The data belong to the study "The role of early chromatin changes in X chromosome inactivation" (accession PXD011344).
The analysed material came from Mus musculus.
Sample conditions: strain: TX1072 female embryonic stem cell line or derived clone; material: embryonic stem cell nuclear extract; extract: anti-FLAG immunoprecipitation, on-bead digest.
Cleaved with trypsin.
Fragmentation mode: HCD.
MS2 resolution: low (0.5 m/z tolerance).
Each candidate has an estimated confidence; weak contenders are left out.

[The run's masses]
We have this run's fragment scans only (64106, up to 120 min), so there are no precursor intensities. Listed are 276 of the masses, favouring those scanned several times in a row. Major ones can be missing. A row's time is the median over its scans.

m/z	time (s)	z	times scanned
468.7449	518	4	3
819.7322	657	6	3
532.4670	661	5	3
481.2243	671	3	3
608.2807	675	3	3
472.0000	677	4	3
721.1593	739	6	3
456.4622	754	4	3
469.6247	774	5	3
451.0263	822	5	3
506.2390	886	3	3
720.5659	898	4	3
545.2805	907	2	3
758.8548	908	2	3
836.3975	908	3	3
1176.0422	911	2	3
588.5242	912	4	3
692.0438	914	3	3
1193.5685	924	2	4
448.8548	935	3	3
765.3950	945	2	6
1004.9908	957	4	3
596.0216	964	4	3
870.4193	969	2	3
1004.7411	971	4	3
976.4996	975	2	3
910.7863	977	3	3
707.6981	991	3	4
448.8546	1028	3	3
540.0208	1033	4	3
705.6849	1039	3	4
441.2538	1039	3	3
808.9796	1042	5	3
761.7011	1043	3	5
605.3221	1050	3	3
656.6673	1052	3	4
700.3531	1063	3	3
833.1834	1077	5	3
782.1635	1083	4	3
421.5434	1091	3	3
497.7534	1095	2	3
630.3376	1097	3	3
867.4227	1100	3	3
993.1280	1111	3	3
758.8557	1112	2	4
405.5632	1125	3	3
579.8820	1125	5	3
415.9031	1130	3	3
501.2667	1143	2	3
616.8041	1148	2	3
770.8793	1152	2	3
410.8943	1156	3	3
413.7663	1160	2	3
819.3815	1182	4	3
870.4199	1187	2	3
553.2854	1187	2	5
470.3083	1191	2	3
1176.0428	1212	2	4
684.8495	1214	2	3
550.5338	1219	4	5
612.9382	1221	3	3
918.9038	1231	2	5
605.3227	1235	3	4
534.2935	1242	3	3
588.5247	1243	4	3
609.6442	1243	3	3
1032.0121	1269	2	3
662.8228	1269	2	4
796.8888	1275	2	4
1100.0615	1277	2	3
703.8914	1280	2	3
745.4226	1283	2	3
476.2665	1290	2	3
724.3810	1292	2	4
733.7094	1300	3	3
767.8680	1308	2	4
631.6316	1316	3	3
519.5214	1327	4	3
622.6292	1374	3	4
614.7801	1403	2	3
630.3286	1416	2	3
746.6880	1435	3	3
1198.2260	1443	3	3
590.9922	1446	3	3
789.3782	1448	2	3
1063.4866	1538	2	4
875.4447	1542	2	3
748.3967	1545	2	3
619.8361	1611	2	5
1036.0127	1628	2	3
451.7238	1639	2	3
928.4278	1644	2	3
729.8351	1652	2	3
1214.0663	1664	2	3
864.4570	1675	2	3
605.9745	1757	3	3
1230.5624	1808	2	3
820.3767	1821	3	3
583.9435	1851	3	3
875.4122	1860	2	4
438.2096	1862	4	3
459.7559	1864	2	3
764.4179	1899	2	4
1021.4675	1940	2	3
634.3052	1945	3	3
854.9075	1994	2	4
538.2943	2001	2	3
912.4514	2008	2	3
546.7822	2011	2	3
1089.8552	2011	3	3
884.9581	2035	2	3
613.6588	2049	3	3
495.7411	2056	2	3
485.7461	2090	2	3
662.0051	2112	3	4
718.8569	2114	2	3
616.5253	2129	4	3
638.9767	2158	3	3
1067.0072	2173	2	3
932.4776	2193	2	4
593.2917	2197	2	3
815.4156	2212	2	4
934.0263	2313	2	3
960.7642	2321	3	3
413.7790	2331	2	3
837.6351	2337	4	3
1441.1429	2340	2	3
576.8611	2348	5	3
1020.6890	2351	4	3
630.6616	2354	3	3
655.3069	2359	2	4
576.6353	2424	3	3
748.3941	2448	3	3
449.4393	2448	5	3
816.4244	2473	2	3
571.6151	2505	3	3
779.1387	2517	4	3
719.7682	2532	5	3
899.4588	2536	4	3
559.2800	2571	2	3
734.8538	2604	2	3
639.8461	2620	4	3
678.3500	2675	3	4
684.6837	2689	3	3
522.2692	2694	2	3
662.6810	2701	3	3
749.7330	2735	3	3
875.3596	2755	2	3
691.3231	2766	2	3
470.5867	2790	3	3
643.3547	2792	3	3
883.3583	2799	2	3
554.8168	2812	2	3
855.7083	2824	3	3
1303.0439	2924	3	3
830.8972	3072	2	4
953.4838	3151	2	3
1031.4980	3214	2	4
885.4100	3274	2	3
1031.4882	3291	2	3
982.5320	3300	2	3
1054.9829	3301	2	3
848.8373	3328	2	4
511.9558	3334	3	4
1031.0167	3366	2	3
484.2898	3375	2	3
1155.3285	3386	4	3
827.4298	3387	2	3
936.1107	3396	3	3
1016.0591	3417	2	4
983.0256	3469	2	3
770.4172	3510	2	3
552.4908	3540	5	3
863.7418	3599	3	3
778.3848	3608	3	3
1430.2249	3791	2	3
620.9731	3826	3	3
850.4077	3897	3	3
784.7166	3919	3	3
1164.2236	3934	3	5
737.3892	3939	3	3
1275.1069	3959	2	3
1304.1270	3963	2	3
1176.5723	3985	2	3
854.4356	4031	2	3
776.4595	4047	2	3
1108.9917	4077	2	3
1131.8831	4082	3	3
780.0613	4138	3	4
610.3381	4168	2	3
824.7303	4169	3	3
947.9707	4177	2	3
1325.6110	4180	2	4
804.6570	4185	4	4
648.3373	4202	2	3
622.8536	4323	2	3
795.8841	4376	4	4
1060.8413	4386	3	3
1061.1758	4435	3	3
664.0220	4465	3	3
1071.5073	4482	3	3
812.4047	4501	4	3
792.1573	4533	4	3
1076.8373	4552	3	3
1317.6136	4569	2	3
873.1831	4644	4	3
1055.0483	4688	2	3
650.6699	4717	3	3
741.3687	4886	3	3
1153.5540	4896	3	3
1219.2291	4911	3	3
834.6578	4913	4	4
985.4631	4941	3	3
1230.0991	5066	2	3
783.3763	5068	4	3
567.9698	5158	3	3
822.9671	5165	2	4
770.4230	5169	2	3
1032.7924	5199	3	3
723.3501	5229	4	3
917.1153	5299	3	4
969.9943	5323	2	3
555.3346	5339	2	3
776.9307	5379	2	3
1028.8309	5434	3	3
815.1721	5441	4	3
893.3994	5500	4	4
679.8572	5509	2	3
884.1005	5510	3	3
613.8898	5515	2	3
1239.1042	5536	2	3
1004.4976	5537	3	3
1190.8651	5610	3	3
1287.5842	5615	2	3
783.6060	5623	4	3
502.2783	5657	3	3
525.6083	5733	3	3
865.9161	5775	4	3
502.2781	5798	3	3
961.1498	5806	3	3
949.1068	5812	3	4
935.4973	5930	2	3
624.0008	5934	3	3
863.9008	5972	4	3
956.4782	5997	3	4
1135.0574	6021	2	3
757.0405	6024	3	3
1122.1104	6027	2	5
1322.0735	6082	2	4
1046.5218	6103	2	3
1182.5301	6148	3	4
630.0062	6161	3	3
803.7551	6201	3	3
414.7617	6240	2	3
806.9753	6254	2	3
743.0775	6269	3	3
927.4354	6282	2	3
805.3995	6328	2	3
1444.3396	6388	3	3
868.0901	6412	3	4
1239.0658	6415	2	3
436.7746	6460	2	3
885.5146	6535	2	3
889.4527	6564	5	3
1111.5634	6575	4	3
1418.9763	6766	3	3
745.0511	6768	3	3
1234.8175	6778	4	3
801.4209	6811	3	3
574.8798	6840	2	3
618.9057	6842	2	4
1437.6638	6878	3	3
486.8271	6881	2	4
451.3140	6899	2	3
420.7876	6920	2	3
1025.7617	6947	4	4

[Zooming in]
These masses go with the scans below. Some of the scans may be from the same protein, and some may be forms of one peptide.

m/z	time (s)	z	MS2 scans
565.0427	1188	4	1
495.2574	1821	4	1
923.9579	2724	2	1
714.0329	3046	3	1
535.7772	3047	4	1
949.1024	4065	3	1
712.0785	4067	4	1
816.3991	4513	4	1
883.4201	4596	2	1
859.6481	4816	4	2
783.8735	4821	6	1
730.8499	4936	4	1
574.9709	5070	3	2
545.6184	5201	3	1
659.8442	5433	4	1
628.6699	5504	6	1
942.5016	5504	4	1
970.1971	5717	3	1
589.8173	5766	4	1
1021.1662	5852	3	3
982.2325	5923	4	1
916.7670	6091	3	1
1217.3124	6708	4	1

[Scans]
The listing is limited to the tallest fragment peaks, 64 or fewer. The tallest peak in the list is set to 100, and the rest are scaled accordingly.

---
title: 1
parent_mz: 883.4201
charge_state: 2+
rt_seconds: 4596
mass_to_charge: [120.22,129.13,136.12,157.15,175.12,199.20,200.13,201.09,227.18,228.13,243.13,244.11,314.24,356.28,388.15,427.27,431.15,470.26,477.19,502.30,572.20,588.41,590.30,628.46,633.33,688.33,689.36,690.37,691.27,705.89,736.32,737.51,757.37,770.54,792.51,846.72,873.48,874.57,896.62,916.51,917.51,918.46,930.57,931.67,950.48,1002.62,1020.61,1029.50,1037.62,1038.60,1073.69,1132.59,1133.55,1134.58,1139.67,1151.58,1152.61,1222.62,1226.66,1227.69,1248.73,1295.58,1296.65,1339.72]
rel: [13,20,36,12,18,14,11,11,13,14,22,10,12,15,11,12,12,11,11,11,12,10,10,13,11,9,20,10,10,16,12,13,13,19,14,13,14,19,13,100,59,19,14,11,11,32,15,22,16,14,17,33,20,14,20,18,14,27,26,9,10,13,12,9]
Ions assigned: {"Imm-Y": 136.12, "y1-H2O": 157.15, "y1": 175.12, "b2": 243.13, "b3": 356.28, "b4": 470.26, "b5": 633.33, "y7": 688.33, "b6": 736.32, "y9": 916.51, "y9+i": 917.51, "y10": 1029.50, "y11": 1132.59, "y11+i": 1133.55, "y12": 1295.58, "y12+i": 1296.65}
ID: LELNYCIPMGVQGGDR as its M+1 isotope
Est. probability: 80%
Source protein: Sorting and assembly machinery component 50 homolog (Samm50, Q8BGH2), if the peptide is right

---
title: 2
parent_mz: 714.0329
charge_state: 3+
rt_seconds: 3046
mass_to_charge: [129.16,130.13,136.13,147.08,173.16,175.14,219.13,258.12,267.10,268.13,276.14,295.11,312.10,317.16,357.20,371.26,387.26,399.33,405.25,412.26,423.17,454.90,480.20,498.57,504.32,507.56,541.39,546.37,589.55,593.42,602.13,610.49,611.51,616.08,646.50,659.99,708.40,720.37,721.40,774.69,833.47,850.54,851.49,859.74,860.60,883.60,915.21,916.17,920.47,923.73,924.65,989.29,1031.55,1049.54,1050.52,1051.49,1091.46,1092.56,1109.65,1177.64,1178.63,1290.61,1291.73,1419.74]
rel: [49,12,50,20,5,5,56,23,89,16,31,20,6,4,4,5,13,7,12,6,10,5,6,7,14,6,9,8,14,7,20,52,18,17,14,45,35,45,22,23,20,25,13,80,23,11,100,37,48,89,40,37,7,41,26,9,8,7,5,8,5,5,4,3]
Ions assigned: {"y1-H2O": 129.16, "Imm-Y": 136.13, "y1": 147.08, "y2-H2O": 258.12, "a2": 267.10, "y2": 276.14, "b2": 295.11, "y5^2": 317.16, "y3-H2O": 387.26, "y3": 405.25, "b3": 423.17, "b4": 480.20, "y4": 504.32, "b9^2": 546.37, "y10^2": 589.55, "b5": 593.42, "b10-H2O^2": 602.13, "y16^3": 616.08, "y17^3": 659.99, "p-H2O^3": 708.40, "y6": 720.37, "y13^2": 774.69, "y7": 833.47, "b7 or y15-H2O^2": 850.54, "y15^2": 859.74, "y8": 920.47, "y16^2": 923.73, "y17^2": 989.29, "y9-H2O": 1031.55, "y9": 1049.54, "y9+i": 1050.52, "y10": 1177.64, "y10+i": 1178.63, "y11": 1290.61, "y11+i": 1291.73, "y12": 1419.74}
ID: YMQGLKELKESLSEVEEK
Est. probability: 99%
Source protein: a variant or close relative of Leucine-rich repeat flightless-interacting protein 2 (Lrrfip2, Q91WK0)

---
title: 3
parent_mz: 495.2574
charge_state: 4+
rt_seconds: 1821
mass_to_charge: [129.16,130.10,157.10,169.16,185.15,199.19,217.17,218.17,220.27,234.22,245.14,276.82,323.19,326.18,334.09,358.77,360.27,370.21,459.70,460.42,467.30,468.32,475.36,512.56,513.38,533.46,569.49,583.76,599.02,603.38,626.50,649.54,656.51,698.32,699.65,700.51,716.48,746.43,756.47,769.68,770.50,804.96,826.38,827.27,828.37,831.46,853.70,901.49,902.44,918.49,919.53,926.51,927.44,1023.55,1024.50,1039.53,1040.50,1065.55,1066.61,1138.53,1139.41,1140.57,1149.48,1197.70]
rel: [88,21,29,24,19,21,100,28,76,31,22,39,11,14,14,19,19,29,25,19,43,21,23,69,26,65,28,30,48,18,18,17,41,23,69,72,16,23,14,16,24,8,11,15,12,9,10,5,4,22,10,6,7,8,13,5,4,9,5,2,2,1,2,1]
Ions assigned: {"y1-H2O": 129.16, "b5^2": 234.22, "a3": 245.14, "y6^2": 358.77, "y3": 360.27, "b4": 370.21, "b5": 467.30, "y4": 475.36, "y9^2": 533.46, "y15^3": 569.49, "y10^2": 599.02, "y5": 603.38, "y11^2": 656.51, "y12^2": 699.65, "y6": 716.48, "y13^2": 756.47, "y14^2": 804.96, "y7": 831.46, "y15^2": 853.70, "y8-NH3": 901.49, "y8": 918.49, "y8+i": 919.53, "y9": 1065.55, "y9+i": 1066.61}
ID: SGKPPISDMFSDLKDGRK
Est. probability: 99%
Source protein: Utrophin (Utrn, E9Q6R7)

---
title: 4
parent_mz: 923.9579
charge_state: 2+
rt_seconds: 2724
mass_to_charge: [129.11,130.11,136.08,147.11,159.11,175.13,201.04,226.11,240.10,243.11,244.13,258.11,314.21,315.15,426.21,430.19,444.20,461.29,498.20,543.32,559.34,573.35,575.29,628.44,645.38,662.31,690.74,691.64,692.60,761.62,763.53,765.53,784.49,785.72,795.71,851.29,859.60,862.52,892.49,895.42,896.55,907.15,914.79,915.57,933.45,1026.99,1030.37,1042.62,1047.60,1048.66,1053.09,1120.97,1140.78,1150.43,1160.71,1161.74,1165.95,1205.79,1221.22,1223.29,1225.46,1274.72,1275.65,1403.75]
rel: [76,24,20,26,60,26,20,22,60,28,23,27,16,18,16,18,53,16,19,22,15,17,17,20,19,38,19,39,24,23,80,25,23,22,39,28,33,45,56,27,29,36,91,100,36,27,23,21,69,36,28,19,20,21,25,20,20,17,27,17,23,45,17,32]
Ions assigned: {"y1-H2O": 129.11, "y1": 147.11, "Imm-W": 159.11, "b2-H2O": 240.10, "b2": 258.11, "b3-H2O": 426.21, "b3": 444.20, "y3": 461.29, "b4": 573.35, "y4": 575.29, "y5-NH3": 645.38, "y5": 662.31, "y6": 763.53, "y13^2": 795.71, "y14^2": 859.60, "y7": 862.52, "b7-H2O": 896.55, "p-H2O^2": 914.79, "y8": 933.45, "y9": 1047.60, "y9+i": 1048.66, "y10": 1160.71, "y10+i": 1161.74, "y11": 1274.72, "y11+i": 1275.65, "y12": 1403.75}
ID: EKWENLNAVTSNWQK
Est. probability: 99%
Source protein: Utrophin (Utrn, E9Q6R7)

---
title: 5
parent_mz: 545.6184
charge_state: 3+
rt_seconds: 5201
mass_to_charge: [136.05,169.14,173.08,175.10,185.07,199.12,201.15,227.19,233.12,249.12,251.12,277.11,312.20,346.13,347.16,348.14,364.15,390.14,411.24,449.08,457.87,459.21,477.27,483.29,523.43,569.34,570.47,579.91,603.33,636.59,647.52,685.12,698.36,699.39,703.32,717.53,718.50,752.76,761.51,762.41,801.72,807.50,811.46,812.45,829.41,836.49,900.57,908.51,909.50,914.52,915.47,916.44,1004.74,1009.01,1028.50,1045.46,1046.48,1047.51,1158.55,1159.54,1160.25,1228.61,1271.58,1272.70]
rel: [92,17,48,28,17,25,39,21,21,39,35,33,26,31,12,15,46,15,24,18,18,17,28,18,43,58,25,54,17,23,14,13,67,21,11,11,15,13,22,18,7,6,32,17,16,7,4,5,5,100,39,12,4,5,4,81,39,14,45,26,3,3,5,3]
Ions assigned: {"Imm-Y": 136.05, "a2": 173.08, "y1": 175.10, "b2": 201.15, "y2": 312.20, "b3": 364.15, "y3": 411.24, "y8^2": 457.87, "b4-H2O": 459.21, "b4": 477.27, "y9^2": 523.43, "y5": 569.34, "y5+i": 570.47, "y10^2": 579.91, "y11^2": 636.59, "y6": 698.36, "y6+i": 699.39, "b6-H2O": 703.32, "y13^2": 761.51, "y7": 811.46, "y7+i": 812.45, "y8": 914.52, "y8+i": 915.47, "y9-NH3": 1028.50, "y9": 1045.46, "y9+i": 1046.48, "y10": 1158.55, "y10+i": 1159.54, "y11": 1271.58, "y11+i": 1272.70}
ID: LSYLLMCLESAVHR
Est. probability: 99%
Source protein: Golgi apparatus protein 1 (Glg1, Q61543)

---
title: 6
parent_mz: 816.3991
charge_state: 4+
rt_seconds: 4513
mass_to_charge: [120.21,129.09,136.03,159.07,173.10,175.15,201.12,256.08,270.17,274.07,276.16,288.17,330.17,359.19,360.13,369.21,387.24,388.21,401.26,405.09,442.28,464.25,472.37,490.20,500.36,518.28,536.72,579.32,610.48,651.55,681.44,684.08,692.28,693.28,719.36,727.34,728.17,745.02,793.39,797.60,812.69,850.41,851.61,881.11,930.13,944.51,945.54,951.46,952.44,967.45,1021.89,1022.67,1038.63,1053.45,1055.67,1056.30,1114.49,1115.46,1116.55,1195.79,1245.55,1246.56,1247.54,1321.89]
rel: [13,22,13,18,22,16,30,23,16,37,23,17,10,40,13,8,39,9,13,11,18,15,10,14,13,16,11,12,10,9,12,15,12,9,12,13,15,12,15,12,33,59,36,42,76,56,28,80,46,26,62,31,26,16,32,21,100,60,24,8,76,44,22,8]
Ions assigned: {"Imm-F": 120.21, "Imm-Y": 136.03, "a2": 173.10, "y1": 175.15, "b2": 201.12, "b3-H2O": 330.17, "y10^2": 610.48, "y11^2": 684.08, "b6-H2O": 692.28, "y6": 719.36, "y12^2": 727.34, "y19^3": 745.02, "y21^3": 797.60, "y14^2": 812.69, "y23^3 or b23^3": 881.11, "y24^3": 930.13, "y8": 944.51, "y8+i": 945.54, "y21^2": 1195.79}
ID: VTFQFSYGTKETSYGLSFFKPQPGNFER
Est. probability: 99%
Source protein: Sorting and assembly machinery component 50 homolog (Samm50, Q8BGH2)

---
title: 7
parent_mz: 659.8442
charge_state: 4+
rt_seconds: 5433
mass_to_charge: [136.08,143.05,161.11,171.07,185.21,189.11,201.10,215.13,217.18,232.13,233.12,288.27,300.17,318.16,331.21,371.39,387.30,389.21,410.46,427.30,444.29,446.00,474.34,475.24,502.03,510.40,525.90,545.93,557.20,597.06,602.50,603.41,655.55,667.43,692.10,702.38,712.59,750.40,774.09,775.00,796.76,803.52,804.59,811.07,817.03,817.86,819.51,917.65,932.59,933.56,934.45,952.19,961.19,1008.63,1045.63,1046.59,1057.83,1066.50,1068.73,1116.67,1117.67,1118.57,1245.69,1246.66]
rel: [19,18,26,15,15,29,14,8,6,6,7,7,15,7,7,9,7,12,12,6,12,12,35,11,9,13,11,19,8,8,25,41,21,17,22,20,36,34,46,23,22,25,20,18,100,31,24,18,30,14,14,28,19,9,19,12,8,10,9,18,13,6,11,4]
Ions assigned: {"a2": 161.11, "b2-H2O": 171.07, "b2": 189.11, "y2": 288.27, "b3-H2O": 300.17, "b3": 318.16, "y3": 387.30, "b4": 389.21, "y4": 474.34, "y4+i": 475.24, "y5": 603.41, "p-H2O^4": 655.55, "y12^2": 692.10, "y19^3": 712.59, "y20^3": 750.40, "y21^3": 774.09, "b15^2": 796.76, "y7": 803.52, "y22^3": 817.03, "b17^2": 917.65, "y8": 932.59, "y8+i": 933.56, "b18-H2O^2": 952.19, "b18^2": 961.19, "b19-H2O^2": 1008.63, "y9": 1045.63, "y9+i": 1046.59, "b10-H2O": 1066.50, "y10": 1116.67, "y10+i": 1117.67, "y11": 1245.69, "y11+i": 1246.66}
ID: STEALPERAEAVHEALESLESVLR
Est. probability: 99%
Source protein: Utrophin (Utrn, E9Q6R7)

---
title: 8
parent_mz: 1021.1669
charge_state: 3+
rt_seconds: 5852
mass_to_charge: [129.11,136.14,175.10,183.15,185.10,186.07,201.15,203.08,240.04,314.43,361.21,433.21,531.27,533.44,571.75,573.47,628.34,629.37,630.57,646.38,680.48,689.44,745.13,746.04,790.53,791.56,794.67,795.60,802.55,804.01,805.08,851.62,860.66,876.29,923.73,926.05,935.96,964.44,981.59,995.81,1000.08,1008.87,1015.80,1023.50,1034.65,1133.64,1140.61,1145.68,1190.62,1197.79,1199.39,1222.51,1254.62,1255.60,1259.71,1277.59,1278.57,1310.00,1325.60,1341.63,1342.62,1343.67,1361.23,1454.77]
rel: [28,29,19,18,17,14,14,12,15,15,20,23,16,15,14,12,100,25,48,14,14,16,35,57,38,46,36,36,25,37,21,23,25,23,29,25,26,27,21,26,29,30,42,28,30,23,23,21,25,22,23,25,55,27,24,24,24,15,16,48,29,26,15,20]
Ions assigned: no ion series assigned
ID: unknown

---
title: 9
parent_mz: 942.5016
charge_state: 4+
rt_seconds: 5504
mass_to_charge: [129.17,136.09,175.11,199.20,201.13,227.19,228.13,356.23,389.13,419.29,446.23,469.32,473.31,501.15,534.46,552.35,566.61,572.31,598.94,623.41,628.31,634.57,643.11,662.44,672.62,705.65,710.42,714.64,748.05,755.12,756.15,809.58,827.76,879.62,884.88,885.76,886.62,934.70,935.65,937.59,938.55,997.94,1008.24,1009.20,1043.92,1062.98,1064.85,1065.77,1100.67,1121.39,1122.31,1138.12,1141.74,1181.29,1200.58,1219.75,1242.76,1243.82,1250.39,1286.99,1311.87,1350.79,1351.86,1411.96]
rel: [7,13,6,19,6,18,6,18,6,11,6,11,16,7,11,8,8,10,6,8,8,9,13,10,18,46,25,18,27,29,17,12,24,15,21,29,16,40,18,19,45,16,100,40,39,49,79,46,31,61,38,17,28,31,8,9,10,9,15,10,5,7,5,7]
Ions assigned: {"Imm-Y": 136.09, "y1": 175.11, "a2": 199.20, "b2": 227.19, "b3": 356.23, "b7^2": 389.13, "y3": 419.29, "b4": 469.32, "y8^2": 473.31, "y4 or b9^2": 534.46, "y10^2": 566.61, "b10^2": 598.94, "y16^3": 623.41, "y5": 662.44, "y17^3": 672.62, "y18^3": 710.42, "b13^2": 714.64, "y19^3 or b20^3": 748.05, "b23^3": 879.62, "y15^2": 884.88, "y16^2": 934.70, "y26^3": 997.94, "y17^2": 1008.24, "y27^3": 1043.92, "y28^3": 1062.98, "y18^2": 1064.85, "y29^3": 1100.67, "y19^2": 1121.39, "y30^3": 1138.12, "y31^3": 1181.29, "y22^2": 1242.76, "b22^2": 1250.39, "y24^2": 1350.79, "b25^2": 1411.96}
ID: LLELLGHYQESGSVIIFVDKQEHADGLLKDLMR
Est. probability: 99%
Source protein: Probable ATP-dependent RNA helicase DDX46 (Ddx46, Q569Z5)

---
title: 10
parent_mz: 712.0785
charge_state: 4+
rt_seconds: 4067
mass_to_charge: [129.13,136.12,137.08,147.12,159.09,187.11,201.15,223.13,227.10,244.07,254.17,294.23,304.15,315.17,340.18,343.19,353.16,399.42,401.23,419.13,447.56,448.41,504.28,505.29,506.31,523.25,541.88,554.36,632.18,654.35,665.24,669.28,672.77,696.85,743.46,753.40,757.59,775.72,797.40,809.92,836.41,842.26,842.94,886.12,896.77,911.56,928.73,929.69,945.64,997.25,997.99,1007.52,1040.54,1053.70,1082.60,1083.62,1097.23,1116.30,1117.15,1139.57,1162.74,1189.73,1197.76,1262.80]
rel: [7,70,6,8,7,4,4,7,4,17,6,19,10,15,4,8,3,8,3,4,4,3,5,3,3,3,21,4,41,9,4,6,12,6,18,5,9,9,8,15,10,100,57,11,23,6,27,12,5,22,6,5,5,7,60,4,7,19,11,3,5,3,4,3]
Ions assigned: {"y1-H2O": 129.13, "Imm-Y": 136.12, "y1": 147.12, "b2": 159.09, "y2": 294.23, "b3-H2O": 304.15, "b4-H2O": 401.23, "b4": 419.13, "b5-H2O": 504.28, "y4": 523.25, "y9^2": 554.36, "b17^3": 632.18, "y12^2": 757.59, "y20^3": 775.72, "y21^3": 809.92, "y7": 836.41, "y22^3": 842.26, "y23^3": 896.77, "y16^2": 928.73, "y17^2": 997.25, "y18^2": 1053.70, "y20^2": 1162.74, "y22^2": 1262.80}
ID: ASYPCMSLHGGIDQYDRDSIINDFK
Est. probability: 99%
Source protein: Probable ATP-dependent RNA helicase DDX46 (Ddx46, Q569Z5)

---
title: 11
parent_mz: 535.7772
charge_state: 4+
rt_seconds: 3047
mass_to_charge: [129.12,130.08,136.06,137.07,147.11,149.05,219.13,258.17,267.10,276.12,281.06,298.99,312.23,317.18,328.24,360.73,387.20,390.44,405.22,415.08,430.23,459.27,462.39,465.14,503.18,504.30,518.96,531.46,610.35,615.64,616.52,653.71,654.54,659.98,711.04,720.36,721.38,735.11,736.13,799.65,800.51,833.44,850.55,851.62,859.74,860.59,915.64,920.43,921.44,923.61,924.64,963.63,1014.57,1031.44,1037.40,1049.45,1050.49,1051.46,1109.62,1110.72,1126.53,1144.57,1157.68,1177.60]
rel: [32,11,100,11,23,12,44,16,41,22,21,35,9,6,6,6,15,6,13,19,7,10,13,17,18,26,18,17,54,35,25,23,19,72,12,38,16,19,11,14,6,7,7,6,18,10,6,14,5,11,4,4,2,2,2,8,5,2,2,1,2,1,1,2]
Same neutral mass as scan 2, at another charge and at about the same time. The peaks in common include that scan's y4, y5^2, y6, y8, y9, y10, y16^2 and y17^3.
Ions assigned: {"y1-H2O": 129.12, "Imm-Y": 136.06, "y1": 147.11, "y2-H2O": 258.17, "a2": 267.10, "y2": 276.12, "y5^2": 317.18, "y6^2": 360.73, "y3-H2O": 387.20, "y3": 405.22, "y4": 504.30, "p-H2O^4": 531.46, "y17^3": 659.98, "b12^2": 711.04, "y6": 720.36, "y15^2 or b15-H2O^2": 859.74, "y8": 920.43, "y8+i": 921.44, "y16^2": 923.61, "b8": 963.63, "y9": 1049.45, "y9+i": 1050.49, "y10": 1177.60}
ID: YMQGLKELKESLSEVEEK
Est. probability: 99%
Source protein: a variant or close relative of Leucine-rich repeat flightless-interacting protein 2 (Lrrfip2, Q91WK0)

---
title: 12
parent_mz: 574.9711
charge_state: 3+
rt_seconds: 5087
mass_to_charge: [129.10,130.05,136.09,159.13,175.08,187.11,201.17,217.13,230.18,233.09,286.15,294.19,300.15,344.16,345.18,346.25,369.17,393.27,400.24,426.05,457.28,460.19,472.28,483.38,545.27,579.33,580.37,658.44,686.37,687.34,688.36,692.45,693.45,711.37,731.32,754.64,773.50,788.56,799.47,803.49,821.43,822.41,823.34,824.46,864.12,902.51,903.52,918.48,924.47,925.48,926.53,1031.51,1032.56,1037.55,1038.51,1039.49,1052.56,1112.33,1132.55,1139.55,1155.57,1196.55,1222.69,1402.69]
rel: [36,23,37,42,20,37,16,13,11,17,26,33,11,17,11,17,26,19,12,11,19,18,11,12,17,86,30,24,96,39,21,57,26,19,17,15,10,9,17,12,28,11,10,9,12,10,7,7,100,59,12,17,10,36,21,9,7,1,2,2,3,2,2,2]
Ions assigned: {"y1-H2O": 129.10, "b2": 230.18, "y2": 294.19, "b6^2": 344.16, "y3": 393.27, "b7^2": 400.24, "b4": 460.19, "a5": 545.27, "y5": 579.33, "y5+i": 580.37, "a6": 658.44, "b6": 686.37, "b6+i": 687.34, "y6": 692.45, "y6+i": 693.45, "b7": 799.47, "y7": 821.43, "y7+i": 822.41, "b8": 902.51, "y8": 924.47, "y8+i": 925.48, "b9": 1031.51, "b9+i": 1032.56, "y9": 1037.55, "y9+i": 1038.51, "y10-H2O": 1132.55}
ID: TKDDIIICEIGEVFK
Est. probability: 99%
Source protein: Sorting and assembly machinery component 50 homolog (Samm50, Q8BGH2)

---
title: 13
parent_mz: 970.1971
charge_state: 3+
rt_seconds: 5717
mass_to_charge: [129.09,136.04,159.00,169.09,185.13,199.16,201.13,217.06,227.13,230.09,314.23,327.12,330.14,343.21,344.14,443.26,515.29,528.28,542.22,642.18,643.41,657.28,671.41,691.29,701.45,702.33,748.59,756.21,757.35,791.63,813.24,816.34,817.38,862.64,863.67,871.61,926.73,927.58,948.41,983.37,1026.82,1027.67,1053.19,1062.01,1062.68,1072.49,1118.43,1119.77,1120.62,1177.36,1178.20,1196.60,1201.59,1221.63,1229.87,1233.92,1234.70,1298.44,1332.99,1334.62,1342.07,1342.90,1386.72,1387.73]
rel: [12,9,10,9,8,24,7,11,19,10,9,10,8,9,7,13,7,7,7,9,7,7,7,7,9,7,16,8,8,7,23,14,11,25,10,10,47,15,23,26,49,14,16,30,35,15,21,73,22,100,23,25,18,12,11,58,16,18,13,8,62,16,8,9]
Ions assigned: {"a2": 199.16, "b2": 227.13, "y4^2": 230.09, "b3": 314.23, "y3-NH3 or y6^2": 343.21, "b4": 443.26, "a5": 528.28, "y11^2": 642.18, "b6": 671.41, "y12^2": 691.29, "y13^2": 748.59, "y14^2": 813.24, "y15^2": 862.64, "y16^2": 926.73, "y17^2": 983.37, "y18^2": 1026.82, "y19-H2O^2": 1053.19, "y19^2": 1062.01, "y20^2": 1119.77, "y21^2": 1177.36, "y22^2": 1233.92, "y23^2": 1298.44, "y24^2": 1342.07}
ID: LLSELDDASLQVENVREQAIILVNAR
Est. probability: 99%
Source protein: Utrophin (Utrn, E9Q6R7)

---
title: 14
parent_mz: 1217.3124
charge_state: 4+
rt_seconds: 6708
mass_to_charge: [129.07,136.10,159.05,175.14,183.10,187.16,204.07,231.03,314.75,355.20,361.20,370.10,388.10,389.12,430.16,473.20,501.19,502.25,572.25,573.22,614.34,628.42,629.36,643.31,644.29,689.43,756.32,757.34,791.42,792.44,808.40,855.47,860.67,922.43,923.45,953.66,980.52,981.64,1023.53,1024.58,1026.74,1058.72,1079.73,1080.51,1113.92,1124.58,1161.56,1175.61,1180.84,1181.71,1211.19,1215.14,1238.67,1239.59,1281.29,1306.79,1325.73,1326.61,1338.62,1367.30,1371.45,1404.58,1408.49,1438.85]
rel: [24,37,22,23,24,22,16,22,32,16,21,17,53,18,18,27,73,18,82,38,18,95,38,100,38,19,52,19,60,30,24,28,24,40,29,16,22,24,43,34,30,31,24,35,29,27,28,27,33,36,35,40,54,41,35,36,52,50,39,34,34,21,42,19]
Ions assigned: no ion series assigned
ID: no confident match

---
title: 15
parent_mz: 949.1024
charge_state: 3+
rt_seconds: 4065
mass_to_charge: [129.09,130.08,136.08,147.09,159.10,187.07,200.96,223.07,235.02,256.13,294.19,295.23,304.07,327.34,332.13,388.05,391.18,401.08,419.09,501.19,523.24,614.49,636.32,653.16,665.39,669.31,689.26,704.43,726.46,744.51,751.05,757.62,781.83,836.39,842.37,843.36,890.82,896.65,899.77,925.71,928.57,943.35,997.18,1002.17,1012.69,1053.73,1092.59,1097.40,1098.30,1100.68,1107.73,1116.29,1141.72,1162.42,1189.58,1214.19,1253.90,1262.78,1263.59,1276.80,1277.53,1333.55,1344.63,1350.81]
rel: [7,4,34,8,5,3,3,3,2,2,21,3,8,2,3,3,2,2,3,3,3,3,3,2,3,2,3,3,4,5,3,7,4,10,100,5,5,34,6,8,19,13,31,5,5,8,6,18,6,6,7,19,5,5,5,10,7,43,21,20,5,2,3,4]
Same neutral mass as scan 10, at another charge and at about the same time. Recurring here: that scan's y7, y12^2, y16^2, y17^2, y18^2, y22^2, y22^3 and y23^3.
Ions assigned: {"y1-H2O": 129.09, "Imm-Y": 136.08, "y1": 147.09, "b2": 159.10, "y2": 294.19, "b3-H2O": 304.07, "y4": 523.24, "y5": 636.32, "b6": 653.16, "y12^2": 757.62, "y7": 836.39, "y22^3": 842.37, "y23^3": 896.65, "y24^3": 925.71, "y16^2": 928.57, "p-H2O^3": 943.35, "y17^2": 997.18, "y18^2": 1053.73, "y19^2": 1097.40, "y9": 1107.73, "y21^2": 1214.19, "y22^2": 1262.78, "b23^2": 1276.80}
ID: ASYPCMSLHGGIDQYDRDSIINDFK
Est. probability: 99%
Source protein: Probable ATP-dependent RNA helicase DDX46 (Ddx46, Q569Z5)

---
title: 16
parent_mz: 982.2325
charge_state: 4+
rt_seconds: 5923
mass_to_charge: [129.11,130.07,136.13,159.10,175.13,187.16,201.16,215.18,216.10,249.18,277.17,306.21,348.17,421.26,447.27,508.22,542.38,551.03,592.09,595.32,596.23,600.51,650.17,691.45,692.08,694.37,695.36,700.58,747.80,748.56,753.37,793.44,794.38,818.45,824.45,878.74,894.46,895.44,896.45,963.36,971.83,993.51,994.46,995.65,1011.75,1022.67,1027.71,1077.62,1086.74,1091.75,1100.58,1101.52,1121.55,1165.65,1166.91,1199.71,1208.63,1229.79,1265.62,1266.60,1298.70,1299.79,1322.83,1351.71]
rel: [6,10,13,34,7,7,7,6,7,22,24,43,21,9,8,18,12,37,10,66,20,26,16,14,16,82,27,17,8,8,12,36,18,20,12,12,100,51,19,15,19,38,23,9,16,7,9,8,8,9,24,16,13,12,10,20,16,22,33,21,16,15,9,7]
Ions assigned: {"Imm-Y": 136.13, "Imm-W": 159.10, "y1": 175.13, "a2": 249.18, "b2": 277.17, "y2": 306.21, "b3": 348.17, "y3": 421.26, "b4": 447.27, "y4": 508.22, "b10^2": 551.03, "y5": 595.32, "y5+i": 596.23, "b11^2": 600.51, "b12^2": 650.17, "y6": 694.37, "y6+i": 695.36, "b13^2": 700.58, "y7": 793.44, "y7+i": 794.38, "b7": 818.45, "b16^2": 878.74, "y8": 894.46, "y8+i": 895.44, "b17^2": 971.83, "y9": 993.51, "y9+i": 994.46, "b10": 1100.58, "b10+i": 1101.52, "y10": 1121.55, "b11": 1199.71, "y11": 1208.63, "y12": 1265.62, "y12+i": 1266.60, "b12": 1298.70, "b12+i": 1299.79}
ID: LYAVEKNPNAVVTLENWQFEEWGSQVTVVSSDMR
Est. probability: 99%
Source protein: Protein arginine N-methyltransferase 5 (Prmt5, Q8CIG8)

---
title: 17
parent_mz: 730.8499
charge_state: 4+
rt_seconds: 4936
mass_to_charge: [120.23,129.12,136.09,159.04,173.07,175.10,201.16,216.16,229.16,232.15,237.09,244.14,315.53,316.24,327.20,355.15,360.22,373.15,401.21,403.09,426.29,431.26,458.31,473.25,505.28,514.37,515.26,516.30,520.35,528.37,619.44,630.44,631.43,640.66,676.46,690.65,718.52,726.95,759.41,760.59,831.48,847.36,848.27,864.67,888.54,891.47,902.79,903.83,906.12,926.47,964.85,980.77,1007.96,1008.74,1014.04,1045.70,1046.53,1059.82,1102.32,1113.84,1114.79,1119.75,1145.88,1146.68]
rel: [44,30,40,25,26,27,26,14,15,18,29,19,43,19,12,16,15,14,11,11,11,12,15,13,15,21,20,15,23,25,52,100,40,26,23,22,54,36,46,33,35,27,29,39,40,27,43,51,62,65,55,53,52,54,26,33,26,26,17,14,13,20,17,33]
Ions assigned: {"Imm-F": 120.23, "a1": 129.12, "Imm-Y": 136.09, "y1": 175.10, "b4": 520.35, "b5": 619.44, "y5": 630.44, "y5+i": 631.43, "b6": 718.52, "y6": 759.41, "b7": 831.48, "b15^2": 906.12, "b17^2": 1007.96, "y17^2": 1045.70, "y18^2": 1102.32, "b10": 1146.68}
ID: RVTYVVLDEADRMFDM[Oxidation]GFEPQVMR
Est. probability: 75%
Other candidates: RVTYVVLDEADRM[Oxidation]FDMGFEPQVMR 25%
Source protein: Probable ATP-dependent RNA helicase DDX46 (Ddx46, Q569Z5)

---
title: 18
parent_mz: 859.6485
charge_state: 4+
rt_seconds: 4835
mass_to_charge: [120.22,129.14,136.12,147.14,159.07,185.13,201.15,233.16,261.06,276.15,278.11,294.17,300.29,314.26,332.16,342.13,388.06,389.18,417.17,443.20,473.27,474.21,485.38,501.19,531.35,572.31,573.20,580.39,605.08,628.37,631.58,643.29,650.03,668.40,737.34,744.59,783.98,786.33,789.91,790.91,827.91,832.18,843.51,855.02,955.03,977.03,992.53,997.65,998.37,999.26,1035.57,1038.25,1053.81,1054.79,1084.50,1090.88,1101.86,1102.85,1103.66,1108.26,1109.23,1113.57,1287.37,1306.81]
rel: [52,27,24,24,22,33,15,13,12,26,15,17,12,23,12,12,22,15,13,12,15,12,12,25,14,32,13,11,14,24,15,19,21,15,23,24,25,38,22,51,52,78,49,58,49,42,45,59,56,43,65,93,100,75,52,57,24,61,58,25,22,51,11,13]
Ions assigned: {"Imm-F": 120.22, "Imm-Y": 136.12, "y1": 147.14, "b2": 185.13, "y2": 261.06, "y16^2": 977.03, "y8": 998.37, "y8+i": 999.26, "y19^2 or y30^3": 1084.50, "y31^3": 1113.57}
ID: PSTPSPSHESSSSAGSDEGTEYYPHLVFLQNK
Est. probability: 85%

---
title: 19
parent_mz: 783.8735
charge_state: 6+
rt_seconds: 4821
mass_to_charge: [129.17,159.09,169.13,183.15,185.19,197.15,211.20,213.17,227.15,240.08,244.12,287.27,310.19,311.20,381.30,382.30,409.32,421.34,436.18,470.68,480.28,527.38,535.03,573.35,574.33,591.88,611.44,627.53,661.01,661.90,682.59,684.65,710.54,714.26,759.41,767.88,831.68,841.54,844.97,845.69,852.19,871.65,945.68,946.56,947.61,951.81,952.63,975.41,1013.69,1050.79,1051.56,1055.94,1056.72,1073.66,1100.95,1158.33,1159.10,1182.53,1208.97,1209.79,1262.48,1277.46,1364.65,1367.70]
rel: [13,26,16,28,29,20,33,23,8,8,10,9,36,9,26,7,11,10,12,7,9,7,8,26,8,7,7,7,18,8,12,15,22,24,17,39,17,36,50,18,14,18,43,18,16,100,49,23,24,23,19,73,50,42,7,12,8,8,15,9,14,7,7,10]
Ions assigned: {"Imm-W": 159.09, "a2": 169.13, "b2": 197.15, "y4^2": 287.27, "b3": 310.19, "a4": 381.30, "b4": 409.32, "y3": 436.18, "b5": 480.28, "y4": 573.35, "y4+i": 574.33, "b12^2": 661.01, "y9^2": 682.59, "b13^2": 710.54, "y5": 759.41, "b15^2": 831.68, "y6": 945.68, "y6+i": 946.56, "y22^3": 951.81, "y23^3": 975.41, "b20^2": 1073.66, "y17^2": 1158.33, "y8": 1262.48, "y19^2": 1277.46}
ID: VPLVAPEDLRDDVIENAPTTHTEEYSGEEKTWMWWHNFR
Est. probability: 99%
Source protein: a variant or close relative of Protein arginine N-methyltransferase 5 (Prmt5, Q8CIG8)

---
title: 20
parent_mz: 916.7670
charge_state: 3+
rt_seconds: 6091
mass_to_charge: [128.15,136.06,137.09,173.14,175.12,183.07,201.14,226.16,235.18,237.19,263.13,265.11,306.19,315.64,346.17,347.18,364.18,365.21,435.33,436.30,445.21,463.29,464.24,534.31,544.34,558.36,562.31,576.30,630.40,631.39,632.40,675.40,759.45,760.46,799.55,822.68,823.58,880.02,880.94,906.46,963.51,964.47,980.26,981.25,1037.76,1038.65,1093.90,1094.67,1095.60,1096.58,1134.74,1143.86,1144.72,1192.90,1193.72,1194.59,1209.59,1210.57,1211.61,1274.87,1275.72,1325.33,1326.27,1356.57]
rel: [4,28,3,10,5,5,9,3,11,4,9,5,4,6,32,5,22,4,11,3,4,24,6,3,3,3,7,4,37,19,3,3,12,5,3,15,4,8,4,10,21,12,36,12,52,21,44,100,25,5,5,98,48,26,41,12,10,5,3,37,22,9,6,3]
Ions assigned: {"Imm-Y": 136.06, "a2": 173.14, "y1": 175.12, "b2": 201.14, "y2": 306.19, "y5^2": 315.64, "b3-H2O": 346.17, "b3": 364.18, "b3+i": 365.21, "a4": 435.33, "b4-H2O": 445.21, "b4": 463.29, "b4+i": 464.24, "b5-H2O": 544.34, "b5": 562.31, "y5": 630.40, "b6": 675.40, "y6": 759.45, "y6+i": 760.46, "y13^2": 822.68, "y14^2": 880.02, "y7": 906.46, "y8": 963.51, "y8+i": 964.47, "y16^2": 980.26, "y17^2": 1037.76, "y18^2": 1093.90, "y19-H2O^2": 1134.74, "y19^2": 1143.86, "y20^2": 1192.90, "y10": 1209.59, "y10+i": 1210.57, "y21^2": 1274.87, "y22^2": 1325.33, "y11": 1356.57}
ID: VTYVVLDEADRMFDMGFEPQVMR
Est. probability: 99%
Source protein: Probable ATP-dependent RNA helicase DDX46 (Ddx46, Q569Z5)

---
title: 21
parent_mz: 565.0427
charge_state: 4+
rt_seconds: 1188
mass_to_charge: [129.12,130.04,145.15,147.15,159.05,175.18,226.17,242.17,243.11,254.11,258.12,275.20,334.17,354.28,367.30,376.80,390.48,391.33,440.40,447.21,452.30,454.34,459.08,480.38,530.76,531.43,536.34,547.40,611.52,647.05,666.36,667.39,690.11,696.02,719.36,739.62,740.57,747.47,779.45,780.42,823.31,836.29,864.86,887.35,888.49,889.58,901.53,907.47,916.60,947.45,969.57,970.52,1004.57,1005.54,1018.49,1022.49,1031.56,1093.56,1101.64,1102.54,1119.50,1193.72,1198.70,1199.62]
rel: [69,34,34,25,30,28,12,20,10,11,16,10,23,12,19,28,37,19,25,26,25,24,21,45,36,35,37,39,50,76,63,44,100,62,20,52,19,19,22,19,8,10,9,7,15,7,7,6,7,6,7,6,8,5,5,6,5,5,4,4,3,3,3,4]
Ions assigned: {"a2": 145.15, "y1": 175.18, "b6^2 or y5^2": 334.17, "y3 or y6^2": 390.48, "b8^2": 440.40, "y7^2": 459.08, "b14^3 or y13^3": 531.43, "y5": 666.36, "y11^2": 690.11, "y17^3": 696.02, "y12^2": 739.62, "y6": 779.45, "y14^2": 864.86, "y7": 916.60, "y9": 1193.72}
ID: TANKDHLVNAYNHLFESKR
Est. probability: 99%
Source protein: Peptidyl-prolyl cis-trans isomerase FKBP3 (Fkbp3, Q62446)

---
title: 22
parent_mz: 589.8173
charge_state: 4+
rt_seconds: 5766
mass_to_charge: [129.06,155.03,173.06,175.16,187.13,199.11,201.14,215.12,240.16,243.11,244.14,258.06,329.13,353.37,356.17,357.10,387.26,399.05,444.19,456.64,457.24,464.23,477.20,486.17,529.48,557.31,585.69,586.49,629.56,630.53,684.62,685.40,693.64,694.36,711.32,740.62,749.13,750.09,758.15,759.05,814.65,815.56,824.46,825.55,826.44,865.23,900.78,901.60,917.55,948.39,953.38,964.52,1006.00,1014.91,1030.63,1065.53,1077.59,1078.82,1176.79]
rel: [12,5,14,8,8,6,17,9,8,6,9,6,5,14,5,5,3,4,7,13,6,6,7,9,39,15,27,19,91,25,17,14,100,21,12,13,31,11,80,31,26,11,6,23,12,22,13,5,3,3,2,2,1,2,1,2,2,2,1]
Ions assigned: {"a2": 173.06, "y1": 175.16, "b2": 201.14, "b3": 329.13, "y3": 387.26, "b4": 444.19, "y8^2 or b9^2": 486.17, "y9^2": 529.48, "b5": 557.31, "y11^2": 629.56, "y12^2": 693.64, "b7-H2O": 711.32, "y13-H2O^2": 749.13, "y13^2": 758.15, "y7 or y14^2": 814.65, "b8-H2O": 824.46, "b8-NH3": 825.55, "b8-NH3+i": 826.44, "y15^2": 865.23, "y16^2": 900.78, "y19^2": 1078.82}
ID: AEQDIATLEQSISRLEGQVLR
Est. probability: 99%
Source protein: Leucine-rich repeat flightless-interacting protein 2 (Lrrfip2, Q91WK0)

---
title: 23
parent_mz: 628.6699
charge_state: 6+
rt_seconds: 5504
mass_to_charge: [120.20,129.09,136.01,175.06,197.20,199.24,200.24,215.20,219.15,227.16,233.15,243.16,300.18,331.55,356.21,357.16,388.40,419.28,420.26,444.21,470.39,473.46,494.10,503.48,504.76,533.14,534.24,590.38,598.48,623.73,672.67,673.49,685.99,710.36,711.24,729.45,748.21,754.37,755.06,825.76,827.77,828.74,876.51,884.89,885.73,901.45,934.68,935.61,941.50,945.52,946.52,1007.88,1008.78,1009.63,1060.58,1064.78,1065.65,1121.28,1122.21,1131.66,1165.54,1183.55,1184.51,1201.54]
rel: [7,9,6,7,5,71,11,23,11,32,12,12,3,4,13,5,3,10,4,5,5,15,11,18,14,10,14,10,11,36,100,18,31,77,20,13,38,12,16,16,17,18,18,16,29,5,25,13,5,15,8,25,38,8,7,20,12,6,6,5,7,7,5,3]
The same neutral mass as scan 9, in a different charge state and at about the same time. Shared peaks include scan 9's y15^2, y16^2, y16^3, y17^2, y17^3, y18^2, y18^3 and y19^2.
Ions assigned: {"Imm-F": 120.20, "Imm-Y": 136.01, "y1": 175.06, "a2": 199.24, "b2": 227.16, "b3": 356.21, "b3+i": 357.16, "y6^2": 388.40, "y3": 419.28, "b8^2": 470.39, "y8^2": 473.46, "y4": 534.24, "y16^3": 623.73, "y17^3": 672.67, "y18^3": 710.36, "b20^3 or y19^3": 748.21, "y14^2 or b22-H2O^3": 827.77, "y15^2": 884.89, "y16^2": 934.68, "y8": 945.52, "y8+i": 946.52, "y17^2": 1007.88, "y9": 1060.58, "y18^2": 1064.78, "y19^2": 1121.28, "y10": 1131.66}
ID: LLELLGHYQESGSVIIFVDKQEHADGLLKDLMR
Est. probability: 99%
Source protein: Probable ATP-dependent RNA helicase DDX46 (Ddx46, Q569Z5)

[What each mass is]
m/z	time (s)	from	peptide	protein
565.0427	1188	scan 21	TANKDHLVNAYNHLFESKR	Fkbp3
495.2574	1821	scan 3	SGKPPISDMFSDLKDGRK	Utrn
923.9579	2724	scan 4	EKWENLNAVTSNWQK	Utrn
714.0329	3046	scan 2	YMQGLKELKESLSEVEEK	a variant or close relative of Lrrfip2
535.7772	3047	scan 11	YMQGLKELKESLSEVEEK	a variant or close relative of Lrrfip2
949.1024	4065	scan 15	ASYPCMSLHGGIDQYDRDSIINDFK	Ddx46
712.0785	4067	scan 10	ASYPCMSLHGGIDQYDRDSIINDFK	Ddx46
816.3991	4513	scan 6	VTFQFSYGTKETSYGLSFFKPQPGNFER	Samm50
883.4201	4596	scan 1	LELNYCIPMGVQGGDR as its M+1 isotope (uncertain)	Samm50, if the peptide is right
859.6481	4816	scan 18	PSTPSPSHESSSSAGSDEGTEYYPHLVFLQNK	-
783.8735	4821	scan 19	VPLVAPEDLRDDVIENAPTTHTEEYSGEEKTWMWWHNFR	a variant or close relative of Prmt5
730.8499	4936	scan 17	RVTYVVLDEADRMFDM[Oxidation]GFEPQVMR (site uncertain)	Ddx46
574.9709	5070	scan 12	TKDDIIICEIGEVFK	Samm50
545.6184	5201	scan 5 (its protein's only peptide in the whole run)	LSYLLMCLESAVHR	Glg1 (rests on one peptide)
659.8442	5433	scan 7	STEALPERAEAVHEALESLESVLR	Utrn
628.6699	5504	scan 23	LLELLGHYQESGSVIIFVDKQEHADGLLKDLMR	Ddx46
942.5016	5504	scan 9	LLELLGHYQESGSVIIFVDKQEHADGLLKDLMR	Ddx46
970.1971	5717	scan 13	LLSELDDASLQVENVREQAIILVNAR	Utrn
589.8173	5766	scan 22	AEQDIATLEQSISRLEGQVLR	Lrrfip2
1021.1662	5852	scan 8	not assigned	-
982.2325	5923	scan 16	LYAVEKNPNAVVTLENWQFEEWGSQVTVVSSDMR	Prmt5
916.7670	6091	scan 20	VTYVVLDEADRMFDMGFEPQVMR	Ddx46
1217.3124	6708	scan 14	not assigned	-

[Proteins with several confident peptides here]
- Scans 2, 11 and 22: 2 peptides of Leucine-rich repeat flightless-interacting protein 2 (Lrrfip2, Q91WK0) or of its close relatives.
- Scans 3, 4, 7 and 13: 4 peptides of Utrophin (Utrn, E9Q6R7). These scans cover residues 48-65, 1258-1281, 1693-1718 and 2668-2682 of its 3430 residues.
- Scans 6 and 12: 2 peptides of Sorting and assembly machinery component 50 homolog (Samm50, Q8BGH2). These scans cover residues 58-72 and 159-186 of its 469 residues. Scan 1 may belong here too.
- Scans 9, 10, 15, 17, 20 and 23: 4 peptides of Probable ATP-dependent RNA helicase DDX46 (Ddx46, Q569Z5). These scans cover residues 522-545 and 609-666 of its 1032 residues.
- Scans 16 and 19: 2 peptides of Protein arginine N-methyltransferase 5 (Prmt5, Q8CIG8) or of its close relatives.